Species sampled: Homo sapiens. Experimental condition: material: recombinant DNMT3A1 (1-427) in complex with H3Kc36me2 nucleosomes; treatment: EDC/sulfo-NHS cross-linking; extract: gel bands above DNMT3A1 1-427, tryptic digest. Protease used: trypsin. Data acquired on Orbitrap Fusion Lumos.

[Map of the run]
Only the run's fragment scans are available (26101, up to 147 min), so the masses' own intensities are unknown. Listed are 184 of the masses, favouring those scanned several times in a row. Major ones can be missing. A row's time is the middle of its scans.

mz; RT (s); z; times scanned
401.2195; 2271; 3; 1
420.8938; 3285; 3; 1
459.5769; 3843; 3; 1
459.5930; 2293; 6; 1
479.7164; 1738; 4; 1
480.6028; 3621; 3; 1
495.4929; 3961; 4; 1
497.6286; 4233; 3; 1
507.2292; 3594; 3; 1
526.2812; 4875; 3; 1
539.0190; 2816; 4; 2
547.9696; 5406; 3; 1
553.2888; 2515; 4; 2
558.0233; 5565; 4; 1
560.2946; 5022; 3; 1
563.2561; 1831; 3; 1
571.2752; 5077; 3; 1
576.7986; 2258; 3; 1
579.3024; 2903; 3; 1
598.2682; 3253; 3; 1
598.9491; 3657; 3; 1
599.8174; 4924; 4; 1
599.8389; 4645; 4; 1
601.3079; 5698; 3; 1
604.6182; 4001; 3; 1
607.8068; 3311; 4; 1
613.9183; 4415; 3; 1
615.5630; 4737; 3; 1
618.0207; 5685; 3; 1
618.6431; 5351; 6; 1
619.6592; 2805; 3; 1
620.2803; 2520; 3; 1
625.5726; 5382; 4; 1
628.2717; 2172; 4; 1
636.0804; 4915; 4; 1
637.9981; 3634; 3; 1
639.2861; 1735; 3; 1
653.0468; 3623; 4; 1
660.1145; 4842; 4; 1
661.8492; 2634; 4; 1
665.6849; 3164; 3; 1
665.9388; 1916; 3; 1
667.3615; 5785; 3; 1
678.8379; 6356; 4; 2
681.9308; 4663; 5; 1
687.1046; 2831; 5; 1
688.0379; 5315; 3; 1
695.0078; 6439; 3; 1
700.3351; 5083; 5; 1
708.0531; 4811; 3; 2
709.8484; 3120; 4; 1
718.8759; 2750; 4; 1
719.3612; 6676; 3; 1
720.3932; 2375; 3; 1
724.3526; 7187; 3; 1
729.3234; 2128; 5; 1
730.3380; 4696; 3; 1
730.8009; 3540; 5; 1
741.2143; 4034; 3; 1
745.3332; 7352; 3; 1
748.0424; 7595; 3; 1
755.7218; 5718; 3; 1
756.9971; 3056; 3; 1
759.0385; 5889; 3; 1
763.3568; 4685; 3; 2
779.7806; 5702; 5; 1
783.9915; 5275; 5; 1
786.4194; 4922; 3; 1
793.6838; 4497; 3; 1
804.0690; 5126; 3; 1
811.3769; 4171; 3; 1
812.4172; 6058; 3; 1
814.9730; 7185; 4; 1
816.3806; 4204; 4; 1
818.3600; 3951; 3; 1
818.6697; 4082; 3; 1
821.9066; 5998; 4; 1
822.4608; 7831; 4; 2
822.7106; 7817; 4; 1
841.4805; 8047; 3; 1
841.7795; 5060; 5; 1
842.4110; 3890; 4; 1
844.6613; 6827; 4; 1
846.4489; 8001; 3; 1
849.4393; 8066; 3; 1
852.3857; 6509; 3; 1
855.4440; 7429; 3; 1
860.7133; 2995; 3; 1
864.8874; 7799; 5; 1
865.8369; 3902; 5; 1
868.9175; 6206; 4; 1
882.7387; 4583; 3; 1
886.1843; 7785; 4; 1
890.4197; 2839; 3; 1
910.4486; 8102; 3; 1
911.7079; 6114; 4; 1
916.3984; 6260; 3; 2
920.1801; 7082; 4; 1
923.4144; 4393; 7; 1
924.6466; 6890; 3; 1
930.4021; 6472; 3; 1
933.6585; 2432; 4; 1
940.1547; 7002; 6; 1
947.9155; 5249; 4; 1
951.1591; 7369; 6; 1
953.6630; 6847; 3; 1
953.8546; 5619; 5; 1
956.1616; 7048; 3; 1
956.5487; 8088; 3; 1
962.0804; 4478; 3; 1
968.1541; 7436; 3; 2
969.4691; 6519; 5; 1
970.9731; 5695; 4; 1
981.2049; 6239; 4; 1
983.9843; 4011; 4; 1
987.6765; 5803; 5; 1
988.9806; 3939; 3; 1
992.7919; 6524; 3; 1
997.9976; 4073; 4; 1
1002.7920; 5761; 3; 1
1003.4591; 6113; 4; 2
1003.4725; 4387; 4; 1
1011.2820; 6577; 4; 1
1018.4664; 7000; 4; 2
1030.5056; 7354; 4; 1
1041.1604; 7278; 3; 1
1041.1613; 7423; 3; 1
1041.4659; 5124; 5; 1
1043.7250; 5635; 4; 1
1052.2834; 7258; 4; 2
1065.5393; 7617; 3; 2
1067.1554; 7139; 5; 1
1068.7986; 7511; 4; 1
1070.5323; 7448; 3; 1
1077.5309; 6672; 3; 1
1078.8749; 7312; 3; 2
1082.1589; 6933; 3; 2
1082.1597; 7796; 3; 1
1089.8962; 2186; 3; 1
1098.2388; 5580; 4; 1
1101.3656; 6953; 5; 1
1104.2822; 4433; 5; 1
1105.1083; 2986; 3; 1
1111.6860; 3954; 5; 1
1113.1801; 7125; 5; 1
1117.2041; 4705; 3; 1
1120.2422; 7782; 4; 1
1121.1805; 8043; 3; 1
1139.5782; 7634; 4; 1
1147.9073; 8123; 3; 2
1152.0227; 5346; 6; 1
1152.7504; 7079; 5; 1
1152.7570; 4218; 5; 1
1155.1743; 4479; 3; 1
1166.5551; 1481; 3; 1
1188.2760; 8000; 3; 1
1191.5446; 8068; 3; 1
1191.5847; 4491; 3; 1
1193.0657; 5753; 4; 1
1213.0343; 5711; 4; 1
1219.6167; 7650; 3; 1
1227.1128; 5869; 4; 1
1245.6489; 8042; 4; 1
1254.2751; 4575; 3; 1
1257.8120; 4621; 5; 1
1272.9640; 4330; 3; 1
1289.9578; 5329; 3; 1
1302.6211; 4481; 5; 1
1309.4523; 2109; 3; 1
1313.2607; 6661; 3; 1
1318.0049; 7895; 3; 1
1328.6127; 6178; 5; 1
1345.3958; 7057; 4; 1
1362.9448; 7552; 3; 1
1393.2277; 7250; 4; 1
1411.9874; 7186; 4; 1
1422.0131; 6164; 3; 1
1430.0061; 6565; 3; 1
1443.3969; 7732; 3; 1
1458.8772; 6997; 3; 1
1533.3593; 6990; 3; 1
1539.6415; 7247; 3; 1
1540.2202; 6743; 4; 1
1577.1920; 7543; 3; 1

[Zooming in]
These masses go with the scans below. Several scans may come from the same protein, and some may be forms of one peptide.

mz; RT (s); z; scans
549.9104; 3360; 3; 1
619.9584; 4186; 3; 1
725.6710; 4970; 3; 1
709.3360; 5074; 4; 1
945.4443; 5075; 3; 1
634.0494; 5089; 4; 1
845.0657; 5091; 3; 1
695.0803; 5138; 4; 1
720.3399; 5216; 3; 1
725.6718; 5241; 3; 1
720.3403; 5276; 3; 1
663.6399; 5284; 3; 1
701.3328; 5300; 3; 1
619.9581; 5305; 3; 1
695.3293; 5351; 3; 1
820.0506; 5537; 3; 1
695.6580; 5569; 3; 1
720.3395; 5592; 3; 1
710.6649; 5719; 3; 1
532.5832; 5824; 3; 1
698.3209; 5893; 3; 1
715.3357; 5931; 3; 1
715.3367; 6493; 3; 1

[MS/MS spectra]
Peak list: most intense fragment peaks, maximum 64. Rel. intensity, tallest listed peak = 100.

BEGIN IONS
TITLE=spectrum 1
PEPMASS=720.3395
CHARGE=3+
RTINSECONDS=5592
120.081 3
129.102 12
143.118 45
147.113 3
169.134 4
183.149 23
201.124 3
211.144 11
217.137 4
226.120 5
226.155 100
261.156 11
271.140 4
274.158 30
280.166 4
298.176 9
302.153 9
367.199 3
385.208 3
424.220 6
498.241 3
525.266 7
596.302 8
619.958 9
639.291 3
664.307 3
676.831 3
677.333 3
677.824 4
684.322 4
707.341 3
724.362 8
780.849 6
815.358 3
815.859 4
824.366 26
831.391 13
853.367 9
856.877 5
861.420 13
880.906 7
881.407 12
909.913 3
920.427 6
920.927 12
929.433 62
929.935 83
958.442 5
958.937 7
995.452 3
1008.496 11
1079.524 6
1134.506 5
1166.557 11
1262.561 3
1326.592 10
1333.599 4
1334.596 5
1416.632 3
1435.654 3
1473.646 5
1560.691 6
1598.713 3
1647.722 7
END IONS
Fragment assignments:
mz,ion
147.113,y1
261.156,y2
424.220,y3
525.266,y4
596.302,y5
724.362,y6
861.420,y7
1008.496,y8
1079.524,y9
1166.557,y10
1326.592,y11
1473.646,y12
1560.691,y13
780.849,y13++
1647.722,y14
824.366,y14++
880.906,y15++
929.433,y16++
619.958,y16+++
302.153,b2
1435.654,b12
129.102,y1-H2O
707.341,y6-NH3
815.358,y14-H2O++
815.859,y14-NH3++
920.427,y16-H2O++
920.927,y16-NH3++
143.118,a1
274.158,a2
183.149,internal-PL-CO
201.124,internal-LS
211.144,internal-PL
280.166,internal-PLS-H2O
298.176,internal-PLS
385.208,internal-PLSS
120.081,F immonium
881.407,y15++ iso1
929.935,y16++ iso1
Candidate peptides:
1) (+57.02)-LMPLSSFC(+57.02)SAFHQATYNK - 0.55
2) LM(+57.02)PLSSFC(+57.02)SAFHQATYNK - 0.15
3) anything else - 0.30
Source protein: DNA (cytosine-5)-methyltransferase 3A (DNMT3A, Q9Y6K1), if the peptide is right

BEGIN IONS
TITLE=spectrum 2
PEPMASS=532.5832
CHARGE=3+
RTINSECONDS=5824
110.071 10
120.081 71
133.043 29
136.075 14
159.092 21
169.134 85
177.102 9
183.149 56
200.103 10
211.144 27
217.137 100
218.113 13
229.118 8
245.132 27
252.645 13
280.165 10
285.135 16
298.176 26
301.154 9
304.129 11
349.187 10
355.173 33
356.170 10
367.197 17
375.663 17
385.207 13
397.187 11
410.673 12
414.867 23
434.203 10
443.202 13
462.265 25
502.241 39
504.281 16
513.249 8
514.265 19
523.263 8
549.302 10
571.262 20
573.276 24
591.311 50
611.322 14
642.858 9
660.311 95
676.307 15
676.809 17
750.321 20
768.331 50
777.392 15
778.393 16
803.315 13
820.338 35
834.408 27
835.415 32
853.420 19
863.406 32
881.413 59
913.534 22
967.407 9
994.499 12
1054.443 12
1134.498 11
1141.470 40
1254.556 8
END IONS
Fragment assignments:
mz,ion
218.113,y2
355.173,y3
502.241,y4
573.276,y5
660.311,y6
820.338,y7
410.673,y7++
967.407,y8
1054.443,y9
1141.470,y10
1254.556,y11
676.307,y12++
245.132,b2
200.103,y2-H2O
803.315,y7-NH3
611.322,b6-H2O
217.137,a2
280.165,internal-PLS-H2O
298.176,internal-PLS
356.170,internal-AFH
385.207,internal-PLSS
443.202,internal-SAFH
110.071,H immonium
120.081,F immonium
133.043,C(cam) immonium
676.809,y12++ iso1
Candidate peptides:
1) LMPLSSFC(+57.02)SAFHQA - 0.99
Source protein: DNA (cytosine-5)-methyltransferase 3A (DNMT3A, Q9Y6K1)

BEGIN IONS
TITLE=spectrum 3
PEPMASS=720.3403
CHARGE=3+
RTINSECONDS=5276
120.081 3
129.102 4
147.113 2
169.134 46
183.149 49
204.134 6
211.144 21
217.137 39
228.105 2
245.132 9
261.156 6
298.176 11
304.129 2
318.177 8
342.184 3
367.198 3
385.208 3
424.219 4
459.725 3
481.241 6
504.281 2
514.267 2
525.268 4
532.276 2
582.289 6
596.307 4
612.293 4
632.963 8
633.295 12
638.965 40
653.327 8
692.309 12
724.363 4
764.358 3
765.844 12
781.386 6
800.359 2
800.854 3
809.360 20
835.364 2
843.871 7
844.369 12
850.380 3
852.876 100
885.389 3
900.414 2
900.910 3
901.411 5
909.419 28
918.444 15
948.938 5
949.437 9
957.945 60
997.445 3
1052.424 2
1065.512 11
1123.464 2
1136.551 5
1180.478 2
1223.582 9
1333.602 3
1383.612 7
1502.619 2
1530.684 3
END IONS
Fragment assignments:
mz,ion
204.134,y1
318.177,y2
481.241,y3
582.289,y4
653.327,y5
781.386,y6
918.444,y7
459.725,y7++
1065.512,y8
1136.551,y9
1223.582,y10
612.293,y10++
1383.612,y11
692.309,y11++
1530.684,y12
765.844,y12++
809.360,y13++
852.876,y14++
909.419,y15++
957.945,y16++
638.965,y16+++
245.132,b2
342.184,b3
764.358,y6-NH3
901.411,y7-NH3
800.359,y13-H2O++
800.854,y13-NH3++
843.871,y14-H2O++
844.369,y14-NH3++
900.910,y15-NH3++
948.938,y16-H2O++
949.437,y16-NH3++
217.137,a2
183.149,internal-PL-CO
211.144,internal-PL
298.176,internal-PLS
385.208,internal-PLSS
532.276,internal-PLSSF
120.081,F immonium
Candidate peptides:
1) LMPLSSFC(+57.02)SAFHQATYNK(+57.02) - 0.40
2) LMPLSSFC(+57.02)SAFH(+57.02)QATYNK - 0.10
3) anything else - 0.50
Source protein: DNA (cytosine-5)-methyltransferase 3A (DNMT3A, Q9Y6K1), if the peptide is right

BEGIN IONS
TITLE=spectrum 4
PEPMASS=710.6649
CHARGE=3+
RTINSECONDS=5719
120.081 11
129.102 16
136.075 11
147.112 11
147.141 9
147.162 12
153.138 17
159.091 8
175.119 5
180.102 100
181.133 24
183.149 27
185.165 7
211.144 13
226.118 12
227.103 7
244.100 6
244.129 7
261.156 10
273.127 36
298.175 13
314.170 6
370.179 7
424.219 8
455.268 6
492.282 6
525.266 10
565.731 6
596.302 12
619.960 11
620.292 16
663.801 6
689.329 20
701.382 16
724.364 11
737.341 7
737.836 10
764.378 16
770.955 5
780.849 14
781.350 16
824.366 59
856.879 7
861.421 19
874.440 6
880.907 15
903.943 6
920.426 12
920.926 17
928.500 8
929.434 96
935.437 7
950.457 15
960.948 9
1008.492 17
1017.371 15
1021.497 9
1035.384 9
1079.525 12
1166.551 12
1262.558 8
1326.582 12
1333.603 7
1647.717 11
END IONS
Fragment assignments:
mz,ion
147.112,y1
261.156,y2
424.219,y3
525.266,y4
596.302,y5
724.364,y6
861.421,y7
1008.492,y8
1079.525,y9
1166.551,y10
1326.582,y11
663.801,y11++
737.341,y12++
780.849,y13++
1647.717,y14
824.366,y14++
880.907,y15++
929.434,y16++
619.960,y16+++
273.127,b2
370.179,b3
129.102,y1-H2O
244.129,y2-NH3
920.426,y16-H2O++
920.926,y16-NH3++
183.149,internal-PL-CO
211.144,internal-PL
298.175,internal-PLS
120.081,F immonium
136.075,Y immonium
620.292,y16+++ iso1
737.836,y12++ iso1
781.350,y13++ iso1
Candidate peptides:
1) (+27.99)-LMPLSSFC(+57.02)SAFHQATYNK - 0.75
2) anything else - 0.25
Source protein: DNA (cytosine-5)-methyltransferase 3A (DNMT3A, Q9Y6K1), if the peptide is right

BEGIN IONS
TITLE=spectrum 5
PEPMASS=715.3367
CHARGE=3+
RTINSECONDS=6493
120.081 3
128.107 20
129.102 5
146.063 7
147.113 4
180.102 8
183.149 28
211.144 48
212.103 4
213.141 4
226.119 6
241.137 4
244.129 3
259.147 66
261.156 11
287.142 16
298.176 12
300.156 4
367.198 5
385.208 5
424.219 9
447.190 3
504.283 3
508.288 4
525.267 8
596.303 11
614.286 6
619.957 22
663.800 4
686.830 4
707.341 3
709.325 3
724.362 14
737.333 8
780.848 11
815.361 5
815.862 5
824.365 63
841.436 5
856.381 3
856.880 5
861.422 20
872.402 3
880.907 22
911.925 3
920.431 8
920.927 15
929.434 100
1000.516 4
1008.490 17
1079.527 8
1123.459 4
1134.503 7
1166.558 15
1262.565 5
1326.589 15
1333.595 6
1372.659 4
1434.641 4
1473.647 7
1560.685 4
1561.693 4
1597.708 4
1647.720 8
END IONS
Fragment assignments:
mz,ion
147.113,y1
261.156,y2
424.219,y3
525.267,y4
596.303,y5
724.362,y6
861.422,y7
1008.490,y8
1079.527,y9
1166.558,y10
1326.589,y11
663.800,y11++
1473.647,y12
737.333,y12++
1560.685,y13
780.848,y13++
1647.720,y14
824.365,y14++
880.907,y15++
929.434,y16++
619.957,y16+++
287.142,b2
129.102,y1-H2O
244.129,y2-NH3
707.341,y6-NH3
815.361,y14-H2O++
872.402,y15-NH3++
920.431,y16-H2O++
920.927,y16-NH3++
128.107,a1
259.147,a2
183.149,internal-PL-CO
211.144,internal-PL
298.176,internal-PLS
385.208,internal-PLSS
120.081,F immonium
815.862,y14-H2O++ iso1
1561.693,y13 iso1
Candidate peptides:
1) (+42.01)-LMPLSSFC(+57.02)SAFHQATYNK - 0.75
2) anything else - 0.25
Source protein: DNA (cytosine-5)-methyltransferase 3A (DNMT3A, Q9Y6K1), if the peptide is right

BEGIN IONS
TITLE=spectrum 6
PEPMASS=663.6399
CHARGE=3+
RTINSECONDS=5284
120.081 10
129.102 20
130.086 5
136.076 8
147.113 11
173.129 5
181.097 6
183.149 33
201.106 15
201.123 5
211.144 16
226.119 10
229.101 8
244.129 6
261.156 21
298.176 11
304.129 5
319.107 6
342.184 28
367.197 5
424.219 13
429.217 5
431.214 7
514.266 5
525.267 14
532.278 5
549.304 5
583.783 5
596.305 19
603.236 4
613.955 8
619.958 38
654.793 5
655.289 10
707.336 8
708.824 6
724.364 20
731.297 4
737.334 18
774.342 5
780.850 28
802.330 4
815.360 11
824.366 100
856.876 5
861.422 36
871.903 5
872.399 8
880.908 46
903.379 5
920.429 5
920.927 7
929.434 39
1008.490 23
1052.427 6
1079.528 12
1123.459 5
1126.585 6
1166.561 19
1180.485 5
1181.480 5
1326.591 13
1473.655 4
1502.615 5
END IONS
Fragment assignments:
mz,ion
147.113,y1
261.156,y2
424.219,y3
525.267,y4
596.305,y5
724.364,y6
861.422,y7
431.214,y7++
1008.490,y8
1079.528,y9
1166.561,y10
583.783,y10++
1326.591,y11
1473.655,y12
737.334,y12++
780.850,y13++
824.366,y14++
880.908,y15++
929.434,y16++
619.958,y16+++
229.101,b2
342.184,b3
429.217,b4
129.102,y1-H2O
130.086,y1-NH3
244.129,y2-NH3
707.336,y6-NH3
654.793,y11-H2O++
655.289,y11-NH3++
815.360,y14-H2O++
871.903,y15-H2O++
872.399,y15-NH3++
920.429,y16-H2O++
920.927,y16-NH3++
774.342,b14-H2O++
201.106,a2
173.129,internal-LS-CO
183.149,internal-PL-CO
201.123,internal-LS
211.144,internal-PL
298.176,internal-PLS
319.107,internal-C(+57.02)SA
532.278,internal-PLSSF
120.081,F immonium
136.076,Y immonium
Candidate peptides:
1) MPLSSFC(+57.02)SAFHQATYNK - 0.99
Source protein: DNA (cytosine-5)-methyltransferase 3A (DNMT3A, Q9Y6K1)

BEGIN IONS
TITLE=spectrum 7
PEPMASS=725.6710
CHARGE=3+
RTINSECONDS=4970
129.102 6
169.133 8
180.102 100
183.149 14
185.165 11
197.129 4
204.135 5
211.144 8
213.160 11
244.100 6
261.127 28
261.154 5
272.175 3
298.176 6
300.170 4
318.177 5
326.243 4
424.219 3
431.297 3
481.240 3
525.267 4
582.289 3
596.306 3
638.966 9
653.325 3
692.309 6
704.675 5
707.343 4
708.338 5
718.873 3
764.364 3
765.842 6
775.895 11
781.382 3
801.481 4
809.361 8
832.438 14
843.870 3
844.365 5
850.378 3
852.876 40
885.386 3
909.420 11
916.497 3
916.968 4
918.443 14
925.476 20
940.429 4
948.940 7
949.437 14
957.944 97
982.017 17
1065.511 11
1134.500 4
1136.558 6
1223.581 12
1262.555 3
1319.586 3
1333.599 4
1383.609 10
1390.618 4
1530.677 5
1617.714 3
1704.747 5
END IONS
Fragment assignments: no ion series assigned
Candidate peptides: none found

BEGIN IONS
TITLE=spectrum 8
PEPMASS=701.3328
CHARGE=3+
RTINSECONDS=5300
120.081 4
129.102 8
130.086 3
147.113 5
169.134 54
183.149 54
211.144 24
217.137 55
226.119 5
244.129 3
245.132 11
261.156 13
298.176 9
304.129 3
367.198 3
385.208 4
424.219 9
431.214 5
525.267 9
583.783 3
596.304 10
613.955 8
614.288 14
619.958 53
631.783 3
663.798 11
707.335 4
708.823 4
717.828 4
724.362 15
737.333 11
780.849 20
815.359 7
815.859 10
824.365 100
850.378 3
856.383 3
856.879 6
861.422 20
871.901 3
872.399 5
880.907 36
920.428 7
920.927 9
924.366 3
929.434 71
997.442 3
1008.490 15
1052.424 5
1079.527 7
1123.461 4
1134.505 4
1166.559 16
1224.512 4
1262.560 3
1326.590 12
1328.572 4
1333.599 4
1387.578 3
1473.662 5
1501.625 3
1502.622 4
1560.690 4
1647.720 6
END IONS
Relative to scan 6, the neutral mass is about 113.08 Da heavier. Recurring here: that scan's y11, y12, y12++, y13++, y14++, y15++, y16++ and y16+++.
Fragment assignments:
mz,ion
147.113,y1
261.156,y2
424.219,y3
525.267,y4
596.304,y5
724.362,y6
861.422,y7
431.214,y7++
1008.490,y8
1079.527,y9
1166.559,y10
583.783,y10++
1326.590,y11
663.798,y11++
1473.662,y12
737.333,y12++
1560.690,y13
780.849,y13++
1647.720,y14
824.365,y14++
880.907,y15++
929.434,y16++
619.958,y16+++
245.132,b2
129.102,y1-H2O
130.086,y1-NH3
244.129,y2-NH3
707.335,y6-NH3
815.359,y14-H2O++
815.859,y14-NH3++
871.901,y15-H2O++
872.399,y15-NH3++
920.428,y16-H2O++
920.927,y16-NH3++
217.137,a2
183.149,internal-PL-CO
211.144,internal-PL
298.176,internal-PLS
385.208,internal-PLSS
120.081,F immonium
Candidate peptides:
1) LMPLSSFC(+57.02)SAFHQATYNK - 0.99
Source protein: DNA (cytosine-5)-methyltransferase 3A (DNMT3A, Q9Y6K1)

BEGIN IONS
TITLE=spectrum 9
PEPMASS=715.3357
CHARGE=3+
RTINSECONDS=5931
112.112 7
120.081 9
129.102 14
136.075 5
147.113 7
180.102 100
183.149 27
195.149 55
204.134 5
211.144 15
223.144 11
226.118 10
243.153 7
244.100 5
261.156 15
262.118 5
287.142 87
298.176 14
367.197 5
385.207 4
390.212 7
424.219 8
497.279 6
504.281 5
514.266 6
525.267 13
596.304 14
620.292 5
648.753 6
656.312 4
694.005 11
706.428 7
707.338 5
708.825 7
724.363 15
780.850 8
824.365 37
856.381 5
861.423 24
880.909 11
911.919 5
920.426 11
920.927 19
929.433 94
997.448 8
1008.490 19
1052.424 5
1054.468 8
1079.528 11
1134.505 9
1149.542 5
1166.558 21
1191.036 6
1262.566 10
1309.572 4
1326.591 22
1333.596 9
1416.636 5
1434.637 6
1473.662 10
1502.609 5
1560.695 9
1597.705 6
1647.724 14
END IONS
Against scan 8, this peptide measures about 42.01 Da heavier. Shared peaks include that scan's y11, y12, y13, y13++, y14, y14++, y15++ and y16++. Shifted by that mass: scan 8's b2 to 287.142.
Fragment assignments:
mz,ion
147.113,y1
261.156,y2
424.219,y3
525.267,y4
596.304,y5
724.363,y6
861.423,y7
1008.490,y8
1079.528,y9
1166.558,y10
1326.591,y11
1473.662,y12
1560.695,y13
780.850,y13++
1647.724,y14
824.365,y14++
880.909,y15++
929.433,y16++
287.142,b2
497.279,b4
129.102,y1-H2O
707.338,y6-NH3
1149.542,y10-NH3
1309.572,y11-NH3
920.426,y16-H2O++
920.927,y16-NH3++
223.144,b2-CH4SO
112.112,a1
694.005,precursor-CH4SO+++
183.149,internal-PL-CO
211.144,internal-PL
298.176,internal-PLS
385.207,internal-PLSS
120.081,F immonium
136.075,Y immonium
Candidate peptides:
1) (+26.02)-LM(+15.99)PLSSFC(+57.02)SAFHQATYNK - 0.85
2) anything else - 0.15
Source protein: DNA (cytosine-5)-methyltransferase 3A (DNMT3A, Q9Y6K1)

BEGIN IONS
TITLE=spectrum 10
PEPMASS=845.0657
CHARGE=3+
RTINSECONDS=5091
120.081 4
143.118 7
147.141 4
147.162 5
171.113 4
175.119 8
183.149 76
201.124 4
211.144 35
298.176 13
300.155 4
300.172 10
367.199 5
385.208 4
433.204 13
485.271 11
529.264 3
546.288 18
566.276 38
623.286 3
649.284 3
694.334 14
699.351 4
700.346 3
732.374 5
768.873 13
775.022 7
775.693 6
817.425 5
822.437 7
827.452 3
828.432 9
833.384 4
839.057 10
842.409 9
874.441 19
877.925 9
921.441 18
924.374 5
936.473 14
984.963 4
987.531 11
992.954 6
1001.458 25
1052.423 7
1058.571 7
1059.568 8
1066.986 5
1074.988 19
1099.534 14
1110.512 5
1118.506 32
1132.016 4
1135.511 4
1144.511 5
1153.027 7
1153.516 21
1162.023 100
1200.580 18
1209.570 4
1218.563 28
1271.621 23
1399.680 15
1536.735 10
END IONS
Fragment assignments:
mz,ion
175.119,y1
566.276,y4
694.334,y5
822.437,y6
936.473,y7
1099.534,y8
1200.580,y9
1271.621,y10
1399.680,y11
700.346,y11++
1536.735,y12
768.873,y12++
842.409,y13++
877.925,y14++
921.441,y15++
1001.458,y16++
1074.988,y17++
1118.506,y18++
1162.023,y19++
775.022,y19+++
1218.563,y20++
211.144,b2
298.176,b3
385.208,b4
1153.027,y19-H2O++
1153.516,y19-NH3++
1209.570,y20-H2O++
367.199,b4-H2O
183.149,a2
839.057,precursor-H2O+++
201.124,internal-LS
120.081,F immonium
Candidate peptides:
1) PLSSFC(+57.02)SAFHQATYNKQPMYR - 0.99
Source protein: DNA (cytosine-5)-methyltransferase 3A (DNMT3A, Q9Y6K1)

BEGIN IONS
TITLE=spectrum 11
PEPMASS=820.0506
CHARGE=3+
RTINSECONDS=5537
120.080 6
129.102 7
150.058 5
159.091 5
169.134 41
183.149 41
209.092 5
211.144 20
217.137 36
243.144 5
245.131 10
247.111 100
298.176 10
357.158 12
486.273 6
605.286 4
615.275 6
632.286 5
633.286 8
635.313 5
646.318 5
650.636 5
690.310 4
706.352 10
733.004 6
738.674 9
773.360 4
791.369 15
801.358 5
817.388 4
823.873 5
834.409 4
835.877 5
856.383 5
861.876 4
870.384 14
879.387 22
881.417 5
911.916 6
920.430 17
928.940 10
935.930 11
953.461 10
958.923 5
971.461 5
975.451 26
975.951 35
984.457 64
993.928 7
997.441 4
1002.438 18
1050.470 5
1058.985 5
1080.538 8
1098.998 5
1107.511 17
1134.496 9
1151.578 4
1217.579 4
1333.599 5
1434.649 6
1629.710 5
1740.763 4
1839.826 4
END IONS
Relative to scan 8, the neutral mass is about 356.15 Da heavier. The peaks in common include scan 8's b2. Shifted by that mass, divided by the ion's charge: that scan's y4 to 881.417 (y7 here), y7 to 1217.579 (y10 here), y13++ to 958.923 (y16++ here), y14++ to 1002.438 (y17++ here), y15++ to 1058.985 (y18++ here).
Fragment assignments:
mz,ion
150.058,y1
247.111,y2
881.417,y7
1217.579,y10
958.923,y16++
1002.438,y17++
1058.985,y18++
1107.511,y19++
738.674,y19+++
245.131,b2
357.158,y3-H2O
993.928,y17-NH3++
1050.470,y18-NH3++
1098.998,y19-NH3++
217.137,a2
298.176,internal-PLS
120.080,F immonium
Candidate peptides:
1) LMPLSSFC(+57.02)SAFHQATYNKQPM - 0.90
Source protein: DNA (cytosine-5)-methyltransferase 3A (DNMT3A, Q9Y6K1)

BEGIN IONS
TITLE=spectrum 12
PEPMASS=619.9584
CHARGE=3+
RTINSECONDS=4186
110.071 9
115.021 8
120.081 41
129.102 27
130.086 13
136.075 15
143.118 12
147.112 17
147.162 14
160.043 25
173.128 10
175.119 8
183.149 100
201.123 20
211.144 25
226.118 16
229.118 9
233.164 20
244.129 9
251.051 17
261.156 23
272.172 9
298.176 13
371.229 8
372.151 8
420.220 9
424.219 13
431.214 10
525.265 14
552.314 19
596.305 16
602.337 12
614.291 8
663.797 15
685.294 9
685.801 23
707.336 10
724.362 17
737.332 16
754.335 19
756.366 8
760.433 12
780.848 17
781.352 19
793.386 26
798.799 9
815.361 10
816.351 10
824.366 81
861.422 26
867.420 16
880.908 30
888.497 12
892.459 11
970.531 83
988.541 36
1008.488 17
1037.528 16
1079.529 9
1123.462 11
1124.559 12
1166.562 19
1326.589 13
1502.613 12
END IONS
Relative to scan 6, the neutral mass is about 131.04 Da lighter. Shared peaks include scan 6's y8, y9, y10, y11, y12++, y13++, y14++ and y15++. Shifted by that mass: scan 6's b3 to 211.144 (b2 here), b4 to 298.176 (b3 here).
Fragment assignments:
mz,ion
147.112,y1
261.156,y2
424.219,y3
525.265,y4
596.305,y5
724.362,y6
861.422,y7
431.214,y7++
1008.488,y8
1079.529,y9
1166.562,y10
1326.589,y11
663.797,y11++
737.332,y12++
780.848,y13++
824.366,y14++
880.908,y15++
211.144,b2
298.176,b3
129.102,y1-H2O
130.086,y1-NH3
244.129,y2-NH3
707.336,y6-NH3
815.361,y14-H2O++
183.149,a2
173.128,internal-LS-CO
201.123,internal-LS
110.071,H immonium
120.081,F immonium
136.075,Y immonium
781.352,y13++ iso1
Candidate peptides:
1) PLSSFC(+57.02)SAFHQATYNK - 0.99
Source protein: DNA (cytosine-5)-methyltransferase 3A (DNMT3A, Q9Y6K1)

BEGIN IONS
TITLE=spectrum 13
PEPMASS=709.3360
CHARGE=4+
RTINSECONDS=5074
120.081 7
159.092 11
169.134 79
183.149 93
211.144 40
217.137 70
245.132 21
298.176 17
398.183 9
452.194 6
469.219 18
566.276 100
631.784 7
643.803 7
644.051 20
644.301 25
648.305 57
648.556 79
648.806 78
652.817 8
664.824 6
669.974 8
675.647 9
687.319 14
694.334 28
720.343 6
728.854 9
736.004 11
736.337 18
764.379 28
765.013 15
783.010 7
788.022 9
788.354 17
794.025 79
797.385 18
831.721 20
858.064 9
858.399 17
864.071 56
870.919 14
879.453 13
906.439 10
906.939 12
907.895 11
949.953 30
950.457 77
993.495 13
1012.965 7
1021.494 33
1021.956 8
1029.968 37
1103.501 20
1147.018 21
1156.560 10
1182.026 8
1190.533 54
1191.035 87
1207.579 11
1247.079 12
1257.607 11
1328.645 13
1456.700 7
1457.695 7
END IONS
Compared with scan 11, the neutral mass is about 376.18 Da heavier. Recurring here: scan 11's b2. Moved by the same mass, divided by the ion's charge: that scan's y7 to 1257.607 (y9 here), y16++ to 1147.018 (y18++ here), y17++ to 1190.533 (y19++ here), y18++ to 1247.079 (y20++ here), y19+++ to 864.071 (y21+++ here).
Fragment assignments:
mz,ion
469.219,y3
566.276,y4
694.334,y5
879.453,y6
993.495,y7
1156.560,y8
1257.607,y9
1328.645,y10
664.824,y10++
1456.700,y11
728.854,y11++
797.385,y12++
870.919,y13++
906.439,y14++
949.953,y15++
1029.968,y16++
1103.501,y17++
736.004,y17+++
1147.018,y18++
765.013,y18+++
1190.533,y19++
794.025,y19+++
1247.079,y20++
831.721,y20+++
864.071,y21+++
648.305,y21++++
245.132,b2
452.194,y3-NH3
720.343,y11-NH3++
1182.026,y19-NH3++
217.137,a2
183.149,internal-PL-CO
211.144,internal-PL
298.176,internal-PLS
120.081,F immonium
648.556,y21++++ iso1
648.806,y21++++ iso2
736.337,y17+++ iso1
906.939,y14++ iso1
1191.035,y19++ iso1
1457.695,y11 iso1
Candidate peptides:
1) LMPLSSFC(+57.02)SAFHQATYNK(+57.02)QPMYR - 0.90
Source protein: DNA (cytosine-5)-methyltransferase 3A (DNMT3A, Q9Y6K1)

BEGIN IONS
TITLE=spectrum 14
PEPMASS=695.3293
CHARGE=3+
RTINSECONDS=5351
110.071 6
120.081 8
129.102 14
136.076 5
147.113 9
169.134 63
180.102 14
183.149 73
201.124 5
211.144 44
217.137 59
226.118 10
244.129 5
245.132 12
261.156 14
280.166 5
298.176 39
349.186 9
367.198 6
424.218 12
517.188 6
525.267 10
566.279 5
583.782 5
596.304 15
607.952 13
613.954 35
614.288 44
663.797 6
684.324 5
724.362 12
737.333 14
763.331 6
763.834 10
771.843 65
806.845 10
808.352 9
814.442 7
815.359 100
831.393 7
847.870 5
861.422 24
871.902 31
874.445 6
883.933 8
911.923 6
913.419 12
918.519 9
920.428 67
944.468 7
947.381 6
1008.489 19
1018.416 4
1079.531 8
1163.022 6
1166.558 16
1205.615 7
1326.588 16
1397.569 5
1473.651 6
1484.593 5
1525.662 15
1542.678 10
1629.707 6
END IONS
Relative to scan 8, this peptide measures about 18.01 Da lighter. Shared peaks include scan 8's y8, y9, y10, y10++, y11, y11++, y12 and y12++. Shifted by that mass, divided by the ion's charge: that scan's y13 to 1542.678, y13++ to 771.843, y14 to 1629.707, y14++ to 815.359, y15++ to 871.902.
Fragment assignments:
mz,ion
147.113,y1
261.156,y2
424.218,y3
525.267,y4
596.304,y5
724.362,y6
861.422,y7
1008.489,y8
1079.531,y9
1166.558,y10
583.782,y10++
1326.588,y11
663.797,y11++
1473.651,y12
737.333,y12++
1542.678,y13
771.843,y13++
1629.707,y14
815.359,y14++
871.902,y15++
920.428,y16++
613.954,y16+++
245.132,b2
129.102,y1-H2O
244.129,y2-NH3
1525.662,y13-NH3
763.331,y13-NH3++
806.845,y14-NH3++
217.137,a2
183.149,internal-PL-CO
201.124,internal-LS
211.144,internal-PL
280.166,internal-PLS-H2O
298.176,internal-PLS
367.198,internal-PLSS(-18.01)
110.071,H immonium
120.081,F immonium
136.076,Y immonium
614.288,y16+++ iso1
763.834,y13-NH3++ iso1
Candidate peptides:
1) LMPLSS(-18.01)FC(+57.02)SAFHQATYNK - 0.90
Source protein: DNA (cytosine-5)-methyltransferase 3A (DNMT3A, Q9Y6K1)

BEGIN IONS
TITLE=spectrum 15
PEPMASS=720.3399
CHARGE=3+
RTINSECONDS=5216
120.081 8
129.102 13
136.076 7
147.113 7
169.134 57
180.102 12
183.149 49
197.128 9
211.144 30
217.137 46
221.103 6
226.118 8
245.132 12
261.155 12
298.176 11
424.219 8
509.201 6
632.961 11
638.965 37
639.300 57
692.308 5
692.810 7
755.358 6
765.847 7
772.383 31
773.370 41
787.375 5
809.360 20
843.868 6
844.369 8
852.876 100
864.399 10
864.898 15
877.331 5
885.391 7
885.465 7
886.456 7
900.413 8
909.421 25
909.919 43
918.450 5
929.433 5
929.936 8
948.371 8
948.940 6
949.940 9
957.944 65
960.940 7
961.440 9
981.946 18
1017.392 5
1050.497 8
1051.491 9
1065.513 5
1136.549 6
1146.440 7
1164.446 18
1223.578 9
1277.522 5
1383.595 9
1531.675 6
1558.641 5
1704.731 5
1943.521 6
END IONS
Against scan 8, this peptide measures about 57.02 Da heavier. Recurring here: that scan's b2, y1, y2 and y3. Shifted by that mass, divided by the ion's charge: scan 8's y7 to 918.450, y8 to 1065.513, y9 to 1136.549, y10 to 1223.578, y11++ to 692.308.
Fragment assignments:
mz,ion
147.113,y1
261.155,y2
424.219,y3
918.450,y7
1065.513,y8
1136.549,y9
1223.578,y10
692.308,y11++
765.847,y12++
809.360,y13++
1704.731,y14
852.876,y14++
909.421,y15++
957.944,y16++
638.965,y16+++
245.132,b2
949.940,b16++
129.102,y1-H2O
843.868,y14-H2O++
844.369,y14-NH3++
900.413,y15-H2O++
948.940,y16-H2O++
217.137,a2
298.176,internal-PLS
120.081,F immonium
136.076,Y immonium
639.300,y16+++ iso1
692.810,y11++ iso1
909.919,y15++ iso1
Candidate peptides:
1) LMPLSSFC(+57.02)SAFH(+57.02)QATYNK - 0.70
2) anything else - 0.30
Source protein: DNA (cytosine-5)-methyltransferase 3A (DNMT3A, Q9Y6K1), if the peptide is right

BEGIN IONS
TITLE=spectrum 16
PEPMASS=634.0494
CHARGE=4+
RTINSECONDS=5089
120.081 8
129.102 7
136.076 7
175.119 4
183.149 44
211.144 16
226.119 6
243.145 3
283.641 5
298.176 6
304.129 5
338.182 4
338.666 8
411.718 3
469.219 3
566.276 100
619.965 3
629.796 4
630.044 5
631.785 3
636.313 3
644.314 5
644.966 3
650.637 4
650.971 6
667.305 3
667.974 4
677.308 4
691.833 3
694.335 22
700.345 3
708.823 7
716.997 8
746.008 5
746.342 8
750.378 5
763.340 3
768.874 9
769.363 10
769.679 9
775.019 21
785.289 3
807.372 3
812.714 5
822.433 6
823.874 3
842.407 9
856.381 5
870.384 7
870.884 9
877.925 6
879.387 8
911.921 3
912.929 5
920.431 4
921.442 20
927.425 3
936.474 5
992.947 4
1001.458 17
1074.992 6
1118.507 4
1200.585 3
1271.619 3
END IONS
The same neutral mass as scan 10, in a different charge state and at about the same time. The peaks in common include scan 10's y12++, y13++, y14++, y15++, y16++, y17++, y18++ and y19+++.
Fragment assignments:
mz,ion
175.119,y1
338.182,y2
469.219,y3
566.276,y4
283.641,y4++
694.335,y5
822.433,y6
411.718,y6++
936.474,y7
1200.585,y9
1271.619,y10
636.313,y10++
700.345,y11++
768.874,y12++
842.407,y13++
877.925,y14++
921.442,y15++
1001.458,y16++
667.974,y16+++
1074.992,y17++
716.997,y17+++
1118.507,y18++
746.008,y18+++
775.019,y19+++
812.714,y20+++
211.144,b2
298.176,b3
631.785,b11++
667.305,b12++
856.381,b15++
920.431,b16++
677.308,y5-NH3
691.833,y11-NH3++
912.929,y15-NH3++
992.947,y16-NH3++
708.823,b13-H2O++
911.921,b16-NH3++
183.149,a2
629.796,precursor-NH3++++
226.119,internal-QP
243.145,internal-NK
120.081,F immonium
136.076,Y immonium
630.044,precursor-NH3++++ iso1
746.342,y18+++ iso1
Candidate peptides:
1) PLSSFC(+57.02)SAFHQATYNKQPMYR - 0.99
Source protein: DNA (cytosine-5)-methyltransferase 3A (DNMT3A, Q9Y6K1)

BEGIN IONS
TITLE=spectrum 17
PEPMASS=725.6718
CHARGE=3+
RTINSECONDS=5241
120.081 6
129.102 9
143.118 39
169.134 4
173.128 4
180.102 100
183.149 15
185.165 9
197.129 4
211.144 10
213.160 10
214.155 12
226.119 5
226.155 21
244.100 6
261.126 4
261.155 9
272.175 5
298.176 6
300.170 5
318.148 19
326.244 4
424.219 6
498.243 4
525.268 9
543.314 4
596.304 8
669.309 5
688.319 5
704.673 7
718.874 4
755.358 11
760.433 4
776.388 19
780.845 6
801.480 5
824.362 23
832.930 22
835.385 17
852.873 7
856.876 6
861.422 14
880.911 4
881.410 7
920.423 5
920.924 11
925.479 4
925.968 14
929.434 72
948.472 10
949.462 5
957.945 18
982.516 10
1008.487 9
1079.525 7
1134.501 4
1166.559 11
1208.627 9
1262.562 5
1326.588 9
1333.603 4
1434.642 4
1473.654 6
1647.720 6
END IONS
Compared with scan 9, the neutral mass is about 31.01 Da heavier. Shared peaks include that scan's y10, y11, y12, y13++, y14, y14++, y15++ and y16++. Shifted by that mass: scan 9's b2 to 318.148.
Fragment assignments:
mz,ion
261.155,y2
424.219,y3
525.268,y4
596.304,y5
861.422,y7
1008.487,y8
1079.525,y9
1166.559,y10
1326.588,y11
1473.654,y12
780.845,y13++
1647.720,y14
824.362,y14++
880.911,y15++
929.434,y16++
318.148,b2
129.102,y1-H2O
920.423,y16-H2O++
920.924,y16-NH3++
143.118,a1
183.149,internal-PL-CO
211.144,internal-PL
298.176,internal-PLS
120.081,F immonium
881.410,y15++ iso1
Candidate peptides:
1) (+57.02)-LM(+15.99)PLSSFC(+57.02)SAFHQATYNK - 0.80
2) anything else - 0.20
Source protein: DNA (cytosine-5)-methyltransferase 3A (DNMT3A, Q9Y6K1), if the peptide is right

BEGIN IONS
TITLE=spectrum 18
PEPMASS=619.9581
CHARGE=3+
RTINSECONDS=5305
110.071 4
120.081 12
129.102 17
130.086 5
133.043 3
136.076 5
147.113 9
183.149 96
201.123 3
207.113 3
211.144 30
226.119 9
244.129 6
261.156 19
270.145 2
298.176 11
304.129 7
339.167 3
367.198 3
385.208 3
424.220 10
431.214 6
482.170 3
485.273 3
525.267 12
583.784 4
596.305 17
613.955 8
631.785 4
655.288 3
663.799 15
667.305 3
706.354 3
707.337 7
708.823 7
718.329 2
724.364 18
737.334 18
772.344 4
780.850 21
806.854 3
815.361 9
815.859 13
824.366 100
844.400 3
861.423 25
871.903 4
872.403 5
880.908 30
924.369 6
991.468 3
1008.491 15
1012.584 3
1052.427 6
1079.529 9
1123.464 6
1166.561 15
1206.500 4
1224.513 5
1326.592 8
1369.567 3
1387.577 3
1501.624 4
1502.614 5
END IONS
Same precursor as scan 12, but 19 min later. Shared peaks include that scan's y9, y10, y11, y11++, y12++, y13++, y14++ and y15++.
Fragment assignments:
mz,ion
147.113,y1
261.156,y2
424.220,y3
525.267,y4
596.305,y5
724.364,y6
861.423,y7
431.214,y7++
1008.491,y8
1079.529,y9
1166.561,y10
583.784,y10++
1326.592,y11
663.799,y11++
737.334,y12++
780.850,y13++
824.366,y14++
880.908,y15++
211.144,b2
298.176,b3
385.208,b4
631.785,b11++
667.305,b12++
129.102,y1-H2O
130.086,y1-NH3
244.129,y2-NH3
706.354,y6-H2O
707.337,y6-NH3
844.400,y7-NH3
991.468,y8-NH3
655.288,y11-NH3++
815.361,y14-H2O++
815.859,y14-NH3++
871.903,y15-H2O++
872.403,y15-NH3++
367.198,b4-H2O
708.823,b13-H2O++
183.149,a2
613.955,precursor-H2O+++
201.123,internal-LS
482.170,internal-SSFC(+57.02)
110.071,H immonium
120.081,F immonium
133.043,C(cam) immonium
136.076,Y immonium
Candidate peptides:
1) PLSSFC(+57.02)SAFHQATYNK - 0.99
Source protein: DNA (cytosine-5)-methyltransferase 3A (DNMT3A, Q9Y6K1)

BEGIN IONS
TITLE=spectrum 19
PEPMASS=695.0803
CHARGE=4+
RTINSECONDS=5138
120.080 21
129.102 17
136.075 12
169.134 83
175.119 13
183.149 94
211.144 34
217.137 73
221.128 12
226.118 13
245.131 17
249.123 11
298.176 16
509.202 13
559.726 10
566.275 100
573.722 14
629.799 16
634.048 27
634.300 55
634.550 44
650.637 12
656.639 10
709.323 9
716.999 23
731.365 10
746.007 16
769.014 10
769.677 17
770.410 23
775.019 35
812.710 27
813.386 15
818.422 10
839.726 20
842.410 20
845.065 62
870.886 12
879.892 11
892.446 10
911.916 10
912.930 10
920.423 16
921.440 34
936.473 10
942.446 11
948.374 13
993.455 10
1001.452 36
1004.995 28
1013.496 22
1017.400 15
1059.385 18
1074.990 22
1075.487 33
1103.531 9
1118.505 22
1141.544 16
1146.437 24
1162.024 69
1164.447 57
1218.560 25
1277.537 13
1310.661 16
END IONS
Against scan 13, the neutral mass is about 57.02 Da lighter. The peaks in common include that scan's b2 and y4. Shifted by that mass, divided by the ion's charge: that scan's y7 to 936.473, y13++ to 842.410, y15++ to 921.440, y16++ to 1001.452, y17++ to 1074.990.
Fragment assignments:
mz,ion
175.119,y1
566.275,y4
936.473,y7
842.410,y13++
921.440,y15++
1001.452,y16++
1074.990,y17++
716.999,y17+++
1118.505,y18++
746.007,y18+++
1162.024,y19++
775.019,y19+++
1218.560,y20++
812.710,y20+++
845.065,y21+++
634.048,y21++++
245.131,b2
912.930,y15-NH3++
217.137,a2
183.149,internal-PL-CO
211.144,internal-PL
226.118,internal-QP
298.176,internal-PLS
120.080,F immonium
136.075,Y immonium
634.300,y21++++ iso1
634.550,y21++++ iso2
1075.487,y17++ iso1
Candidate peptides:
1) LMPLSSFC(+57.02)SAFHQATYNKQPMYR - 0.99
Source protein: DNA (cytosine-5)-methyltransferase 3A (DNMT3A, Q9Y6K1)

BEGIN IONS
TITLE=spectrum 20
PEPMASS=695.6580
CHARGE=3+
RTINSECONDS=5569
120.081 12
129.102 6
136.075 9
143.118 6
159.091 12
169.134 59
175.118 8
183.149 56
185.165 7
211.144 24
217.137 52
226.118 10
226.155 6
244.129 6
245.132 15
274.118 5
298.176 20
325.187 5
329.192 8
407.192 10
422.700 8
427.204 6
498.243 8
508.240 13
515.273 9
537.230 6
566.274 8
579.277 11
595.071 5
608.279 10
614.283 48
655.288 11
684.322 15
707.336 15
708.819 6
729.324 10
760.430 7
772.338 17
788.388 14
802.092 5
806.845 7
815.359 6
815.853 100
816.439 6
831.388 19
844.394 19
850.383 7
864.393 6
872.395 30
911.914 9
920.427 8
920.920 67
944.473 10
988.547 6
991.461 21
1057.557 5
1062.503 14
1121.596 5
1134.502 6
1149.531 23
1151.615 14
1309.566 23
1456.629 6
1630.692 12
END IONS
Compared with scan 8, this peptide measures about 17.02 Da lighter. Recurring here: scan 8's b2. Moved by the same mass: scan 8's y2 to 244.129, y3 to 407.192, y4 to 508.240, y5 to 579.277, y6 to 707.336.
Fragment assignments:
mz,ion
244.129,y2
407.192,y3
508.240,y4
579.277,y5
707.336,y6
844.394,y7
422.700,y7++
991.461,y8
1062.503,y9
1149.531,y10
1309.566,y11
655.288,y11++
1456.629,y12
772.338,y13++
1630.692,y14
815.853,y14++
872.395,y15++
920.920,y16++
614.283,y16+++
245.132,b2
129.102,y1-H2O
226.118,y2-H2O
806.845,y14-H2O++
911.914,y16-H2O++
217.137,a2
183.149,internal-PL-CO
211.144,internal-PL
298.176,internal-PLS
120.081,F immonium
136.075,Y immonium
Candidate peptides:
1) LMPLSSFC(+57.02)SAFHQATYN(-17.03)K - 0.75
2) anything else - 0.25
Source protein: DNA (cytosine-5)-methyltransferase 3A (DNMT3A, Q9Y6K1), if the peptide is right

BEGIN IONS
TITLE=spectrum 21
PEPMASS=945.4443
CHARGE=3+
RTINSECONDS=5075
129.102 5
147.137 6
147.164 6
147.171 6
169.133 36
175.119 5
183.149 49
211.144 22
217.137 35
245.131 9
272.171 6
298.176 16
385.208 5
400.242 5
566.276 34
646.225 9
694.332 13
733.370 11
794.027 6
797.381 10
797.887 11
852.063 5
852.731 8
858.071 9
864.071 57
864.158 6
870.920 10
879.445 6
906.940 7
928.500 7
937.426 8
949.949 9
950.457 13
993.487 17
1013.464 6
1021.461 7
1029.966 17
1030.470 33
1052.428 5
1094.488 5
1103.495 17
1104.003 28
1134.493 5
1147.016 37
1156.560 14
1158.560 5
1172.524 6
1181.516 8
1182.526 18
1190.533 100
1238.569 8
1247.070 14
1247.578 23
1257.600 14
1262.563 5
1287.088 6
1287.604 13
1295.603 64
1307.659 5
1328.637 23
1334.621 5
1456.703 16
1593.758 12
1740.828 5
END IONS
The same neutral mass as scan 13, at another charge and at about the same time. Shared peaks include that scan's y13++, y15++, y16++, y17++, y18++, y19++, y20++ and y21+++.
Fragment assignments:
mz,ion
175.119,y1
566.276,y4
694.332,y5
879.445,y6
993.487,y7
1156.560,y8
1257.600,y9
1328.637,y10
1456.703,y11
1593.758,y12
797.381,y12++
1740.828,y13
870.920,y13++
949.949,y15++
1029.966,y16++
1103.495,y17++
1147.016,y18++
1190.533,y19++
1247.070,y20++
1295.603,y21++
864.071,y21+++
245.131,b2
1094.488,b10
1021.461,y16-NH3++
1181.516,y19-H2O++
1238.569,y20-NH3++
1287.088,y21-NH3++
217.137,a2
183.149,internal-PL-CO
211.144,internal-PL
298.176,internal-PLS
385.208,internal-PLSS
797.887,y12++ iso1
950.457,y15++ iso1
1030.470,y16++ iso1
1104.003,y17++ iso1
1247.578,y20++ iso1
Candidate peptides:
1) LMPLSSFC(+57.02)SAFHQATYNK(+57.02)QPMYR - 0.90
Source protein: DNA (cytosine-5)-methyltransferase 3A (DNMT3A, Q9Y6K1)

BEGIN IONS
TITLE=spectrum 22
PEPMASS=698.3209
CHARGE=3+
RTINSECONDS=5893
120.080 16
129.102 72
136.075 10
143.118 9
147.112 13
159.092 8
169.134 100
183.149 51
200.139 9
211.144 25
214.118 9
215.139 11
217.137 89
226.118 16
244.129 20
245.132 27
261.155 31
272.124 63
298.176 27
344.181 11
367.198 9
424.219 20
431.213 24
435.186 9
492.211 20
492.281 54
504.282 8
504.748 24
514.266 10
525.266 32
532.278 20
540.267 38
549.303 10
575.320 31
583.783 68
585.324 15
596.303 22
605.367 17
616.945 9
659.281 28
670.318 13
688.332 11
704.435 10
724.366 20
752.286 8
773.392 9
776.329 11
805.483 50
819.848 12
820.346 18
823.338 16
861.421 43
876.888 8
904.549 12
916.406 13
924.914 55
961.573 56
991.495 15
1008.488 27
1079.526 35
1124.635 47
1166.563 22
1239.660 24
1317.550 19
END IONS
Compared with scan 8, this peptide measures about 9.04 Da lighter. Shared peaks include that scan's y5, y6, y7, y7++, y8, y9, y10 and y10++. Shifted by that mass, divided by the ion's charge: that scan's y11 to 1317.550, y11++ to 659.281, y13++ to 776.329, y14++ to 819.848, y16++ to 924.914.
Fragment assignments:
mz,ion
147.112,y1
261.155,y2
424.219,y3
525.266,y4
596.303,y5
724.366,y6
861.421,y7
431.213,y7++
1008.488,y8
504.748,y8++
1079.526,y9
540.267,y9++
1166.563,y10
583.783,y10++
1317.550,y11
659.281,y11++
776.329,y13++
819.848,y14++
924.914,y16++
616.945,y16+++
245.132,b2
129.102,y1-H2O
244.129,y2-NH3
916.406,y16-NH3++
217.137,a2
183.149,internal-PL-CO
211.144,internal-PL
298.176,internal-PLS
532.278,internal-PLSSF
120.080,F immonium
136.075,Y immonium
820.346,y14++ iso1
Candidate peptides:
1) LMPLSSFC(+47.98)SAFHQATYNK - 0.90
Source protein: DNA (cytosine-5)-methyltransferase 3A (DNMT3A, Q9Y6K1)

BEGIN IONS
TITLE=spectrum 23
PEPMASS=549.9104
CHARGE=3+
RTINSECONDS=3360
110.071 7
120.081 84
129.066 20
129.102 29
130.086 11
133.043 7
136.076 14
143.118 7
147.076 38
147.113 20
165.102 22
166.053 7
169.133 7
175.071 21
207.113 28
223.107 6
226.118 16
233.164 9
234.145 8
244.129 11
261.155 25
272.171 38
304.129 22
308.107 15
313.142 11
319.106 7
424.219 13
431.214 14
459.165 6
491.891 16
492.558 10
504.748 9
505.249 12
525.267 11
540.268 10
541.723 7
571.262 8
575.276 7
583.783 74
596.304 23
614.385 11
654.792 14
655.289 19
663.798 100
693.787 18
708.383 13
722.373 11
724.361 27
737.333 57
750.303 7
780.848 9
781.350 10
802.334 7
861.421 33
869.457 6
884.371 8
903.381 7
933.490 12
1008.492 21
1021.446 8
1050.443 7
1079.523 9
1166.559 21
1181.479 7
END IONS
Relative to scan 18, the neutral mass is about 210.14 Da lighter. Shared peaks include scan 18's y7++, y8, y9, y10, y10++, y11++, y12++ and y13++.
Fragment assignments:
mz,ion
147.113,y1
261.155,y2
424.219,y3
525.267,y4
596.304,y5
724.361,y6
861.421,y7
431.214,y7++
1008.492,y8
504.748,y8++
1079.523,y9
540.268,y9++
1166.559,y10
583.783,y10++
663.798,y11++
737.333,y12++
491.891,y12+++
780.848,y13++
175.071,b2
129.102,y1-H2O
130.086,y1-NH3
244.129,y2-NH3
654.792,y11-H2O++
655.289,y11-NH3++
304.129,b3-H2O
147.076,a2
308.107,internal-FC(+57.02)
319.106,internal-C(+57.02)SA
110.071,H immonium
120.081,F immonium
133.043,C(cam) immonium
136.076,Y immonium
781.350,y13++ iso1
Candidate peptides:
1) SSFC(+57.02)SAFHQATYNK - 0.99
Source protein: DNA (cytosine-5)-methyltransferase 3A (DNMT3A, Q9Y6K1)

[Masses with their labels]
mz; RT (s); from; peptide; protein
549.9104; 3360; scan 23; SSFC(+57.02)SAFHQATYNK; DNMT3A
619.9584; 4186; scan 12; PLSSFC(+57.02)SAFHQATYNK; DNMT3A
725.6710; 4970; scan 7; unknown; -
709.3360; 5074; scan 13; LMPLSSFC(+57.02)SAFHQATYNK(+57.02)QPMYR; DNMT3A
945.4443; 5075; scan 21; LMPLSSFC(+57.02)SAFHQATYNK(+57.02)QPMYR; DNMT3A
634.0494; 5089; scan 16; PLSSFC(+57.02)SAFHQATYNKQPMYR; DNMT3A
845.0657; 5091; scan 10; PLSSFC(+57.02)SAFHQATYNKQPMYR; DNMT3A
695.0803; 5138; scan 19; LMPLSSFC(+57.02)SAFHQATYNKQPMYR; DNMT3A
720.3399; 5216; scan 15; LMPLSSFC(+57.02)SAFH(+57.02)QATYNK (uncertain); DNMT3A, if the peptide is right
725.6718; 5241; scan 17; (+57.02)-LM(+15.99)PLSSFC(+57.02)SAFHQATYNK (uncertain); DNMT3A, if the peptide is right
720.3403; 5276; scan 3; LMPLSSFC(+57.02)SAFHQATYNK(+57.02) (only a guess); DNMT3A, if the peptide is right
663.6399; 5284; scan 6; MPLSSFC(+57.02)SAFHQATYNK; DNMT3A
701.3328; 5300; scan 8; LMPLSSFC(+57.02)SAFHQATYNK; DNMT3A
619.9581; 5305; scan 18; PLSSFC(+57.02)SAFHQATYNK; DNMT3A
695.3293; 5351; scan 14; LMPLSS(-18.01)FC(+57.02)SAFHQATYNK; DNMT3A
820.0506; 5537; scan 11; LMPLSSFC(+57.02)SAFHQATYNKQPM; DNMT3A
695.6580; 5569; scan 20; LMPLSSFC(+57.02)SAFHQATYN(-17.03)K (uncertain); DNMT3A, if the peptide is right
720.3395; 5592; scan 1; (+57.02)-LMPLSSFC(+57.02)SAFHQATYNK (uncertain); DNMT3A, if the peptide is right
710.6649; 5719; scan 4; (+27.99)-LMPLSSFC(+57.02)SAFHQATYNK (uncertain); DNMT3A, if the peptide is right
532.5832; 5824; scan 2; LMPLSSFC(+57.02)SAFHQA; DNMT3A
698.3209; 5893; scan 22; LMPLSSFC(+47.98)SAFHQATYNK; DNMT3A
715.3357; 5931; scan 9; (+26.02)-LM(+15.99)PLSSFC(+57.02)SAFHQATYNK; DNMT3A
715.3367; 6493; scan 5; (+42.01)-LMPLSSFC(+57.02)SAFHQATYNK (uncertain); DNMT3A, if the peptide is right

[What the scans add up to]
- Scans 2, 6, 8, 9, 10, 11, 12, 13, 14, 16, 18, 19, 21, 22 and 23: 8 peptides of DNA (cytosine-5)-methyltransferase 3A (DNMT3A, Q9Y6K1). These scans cover residues 344-366 of its 912 residues. Scans 1, 3, 4, 5, 15, 17 and 20 may belong here too.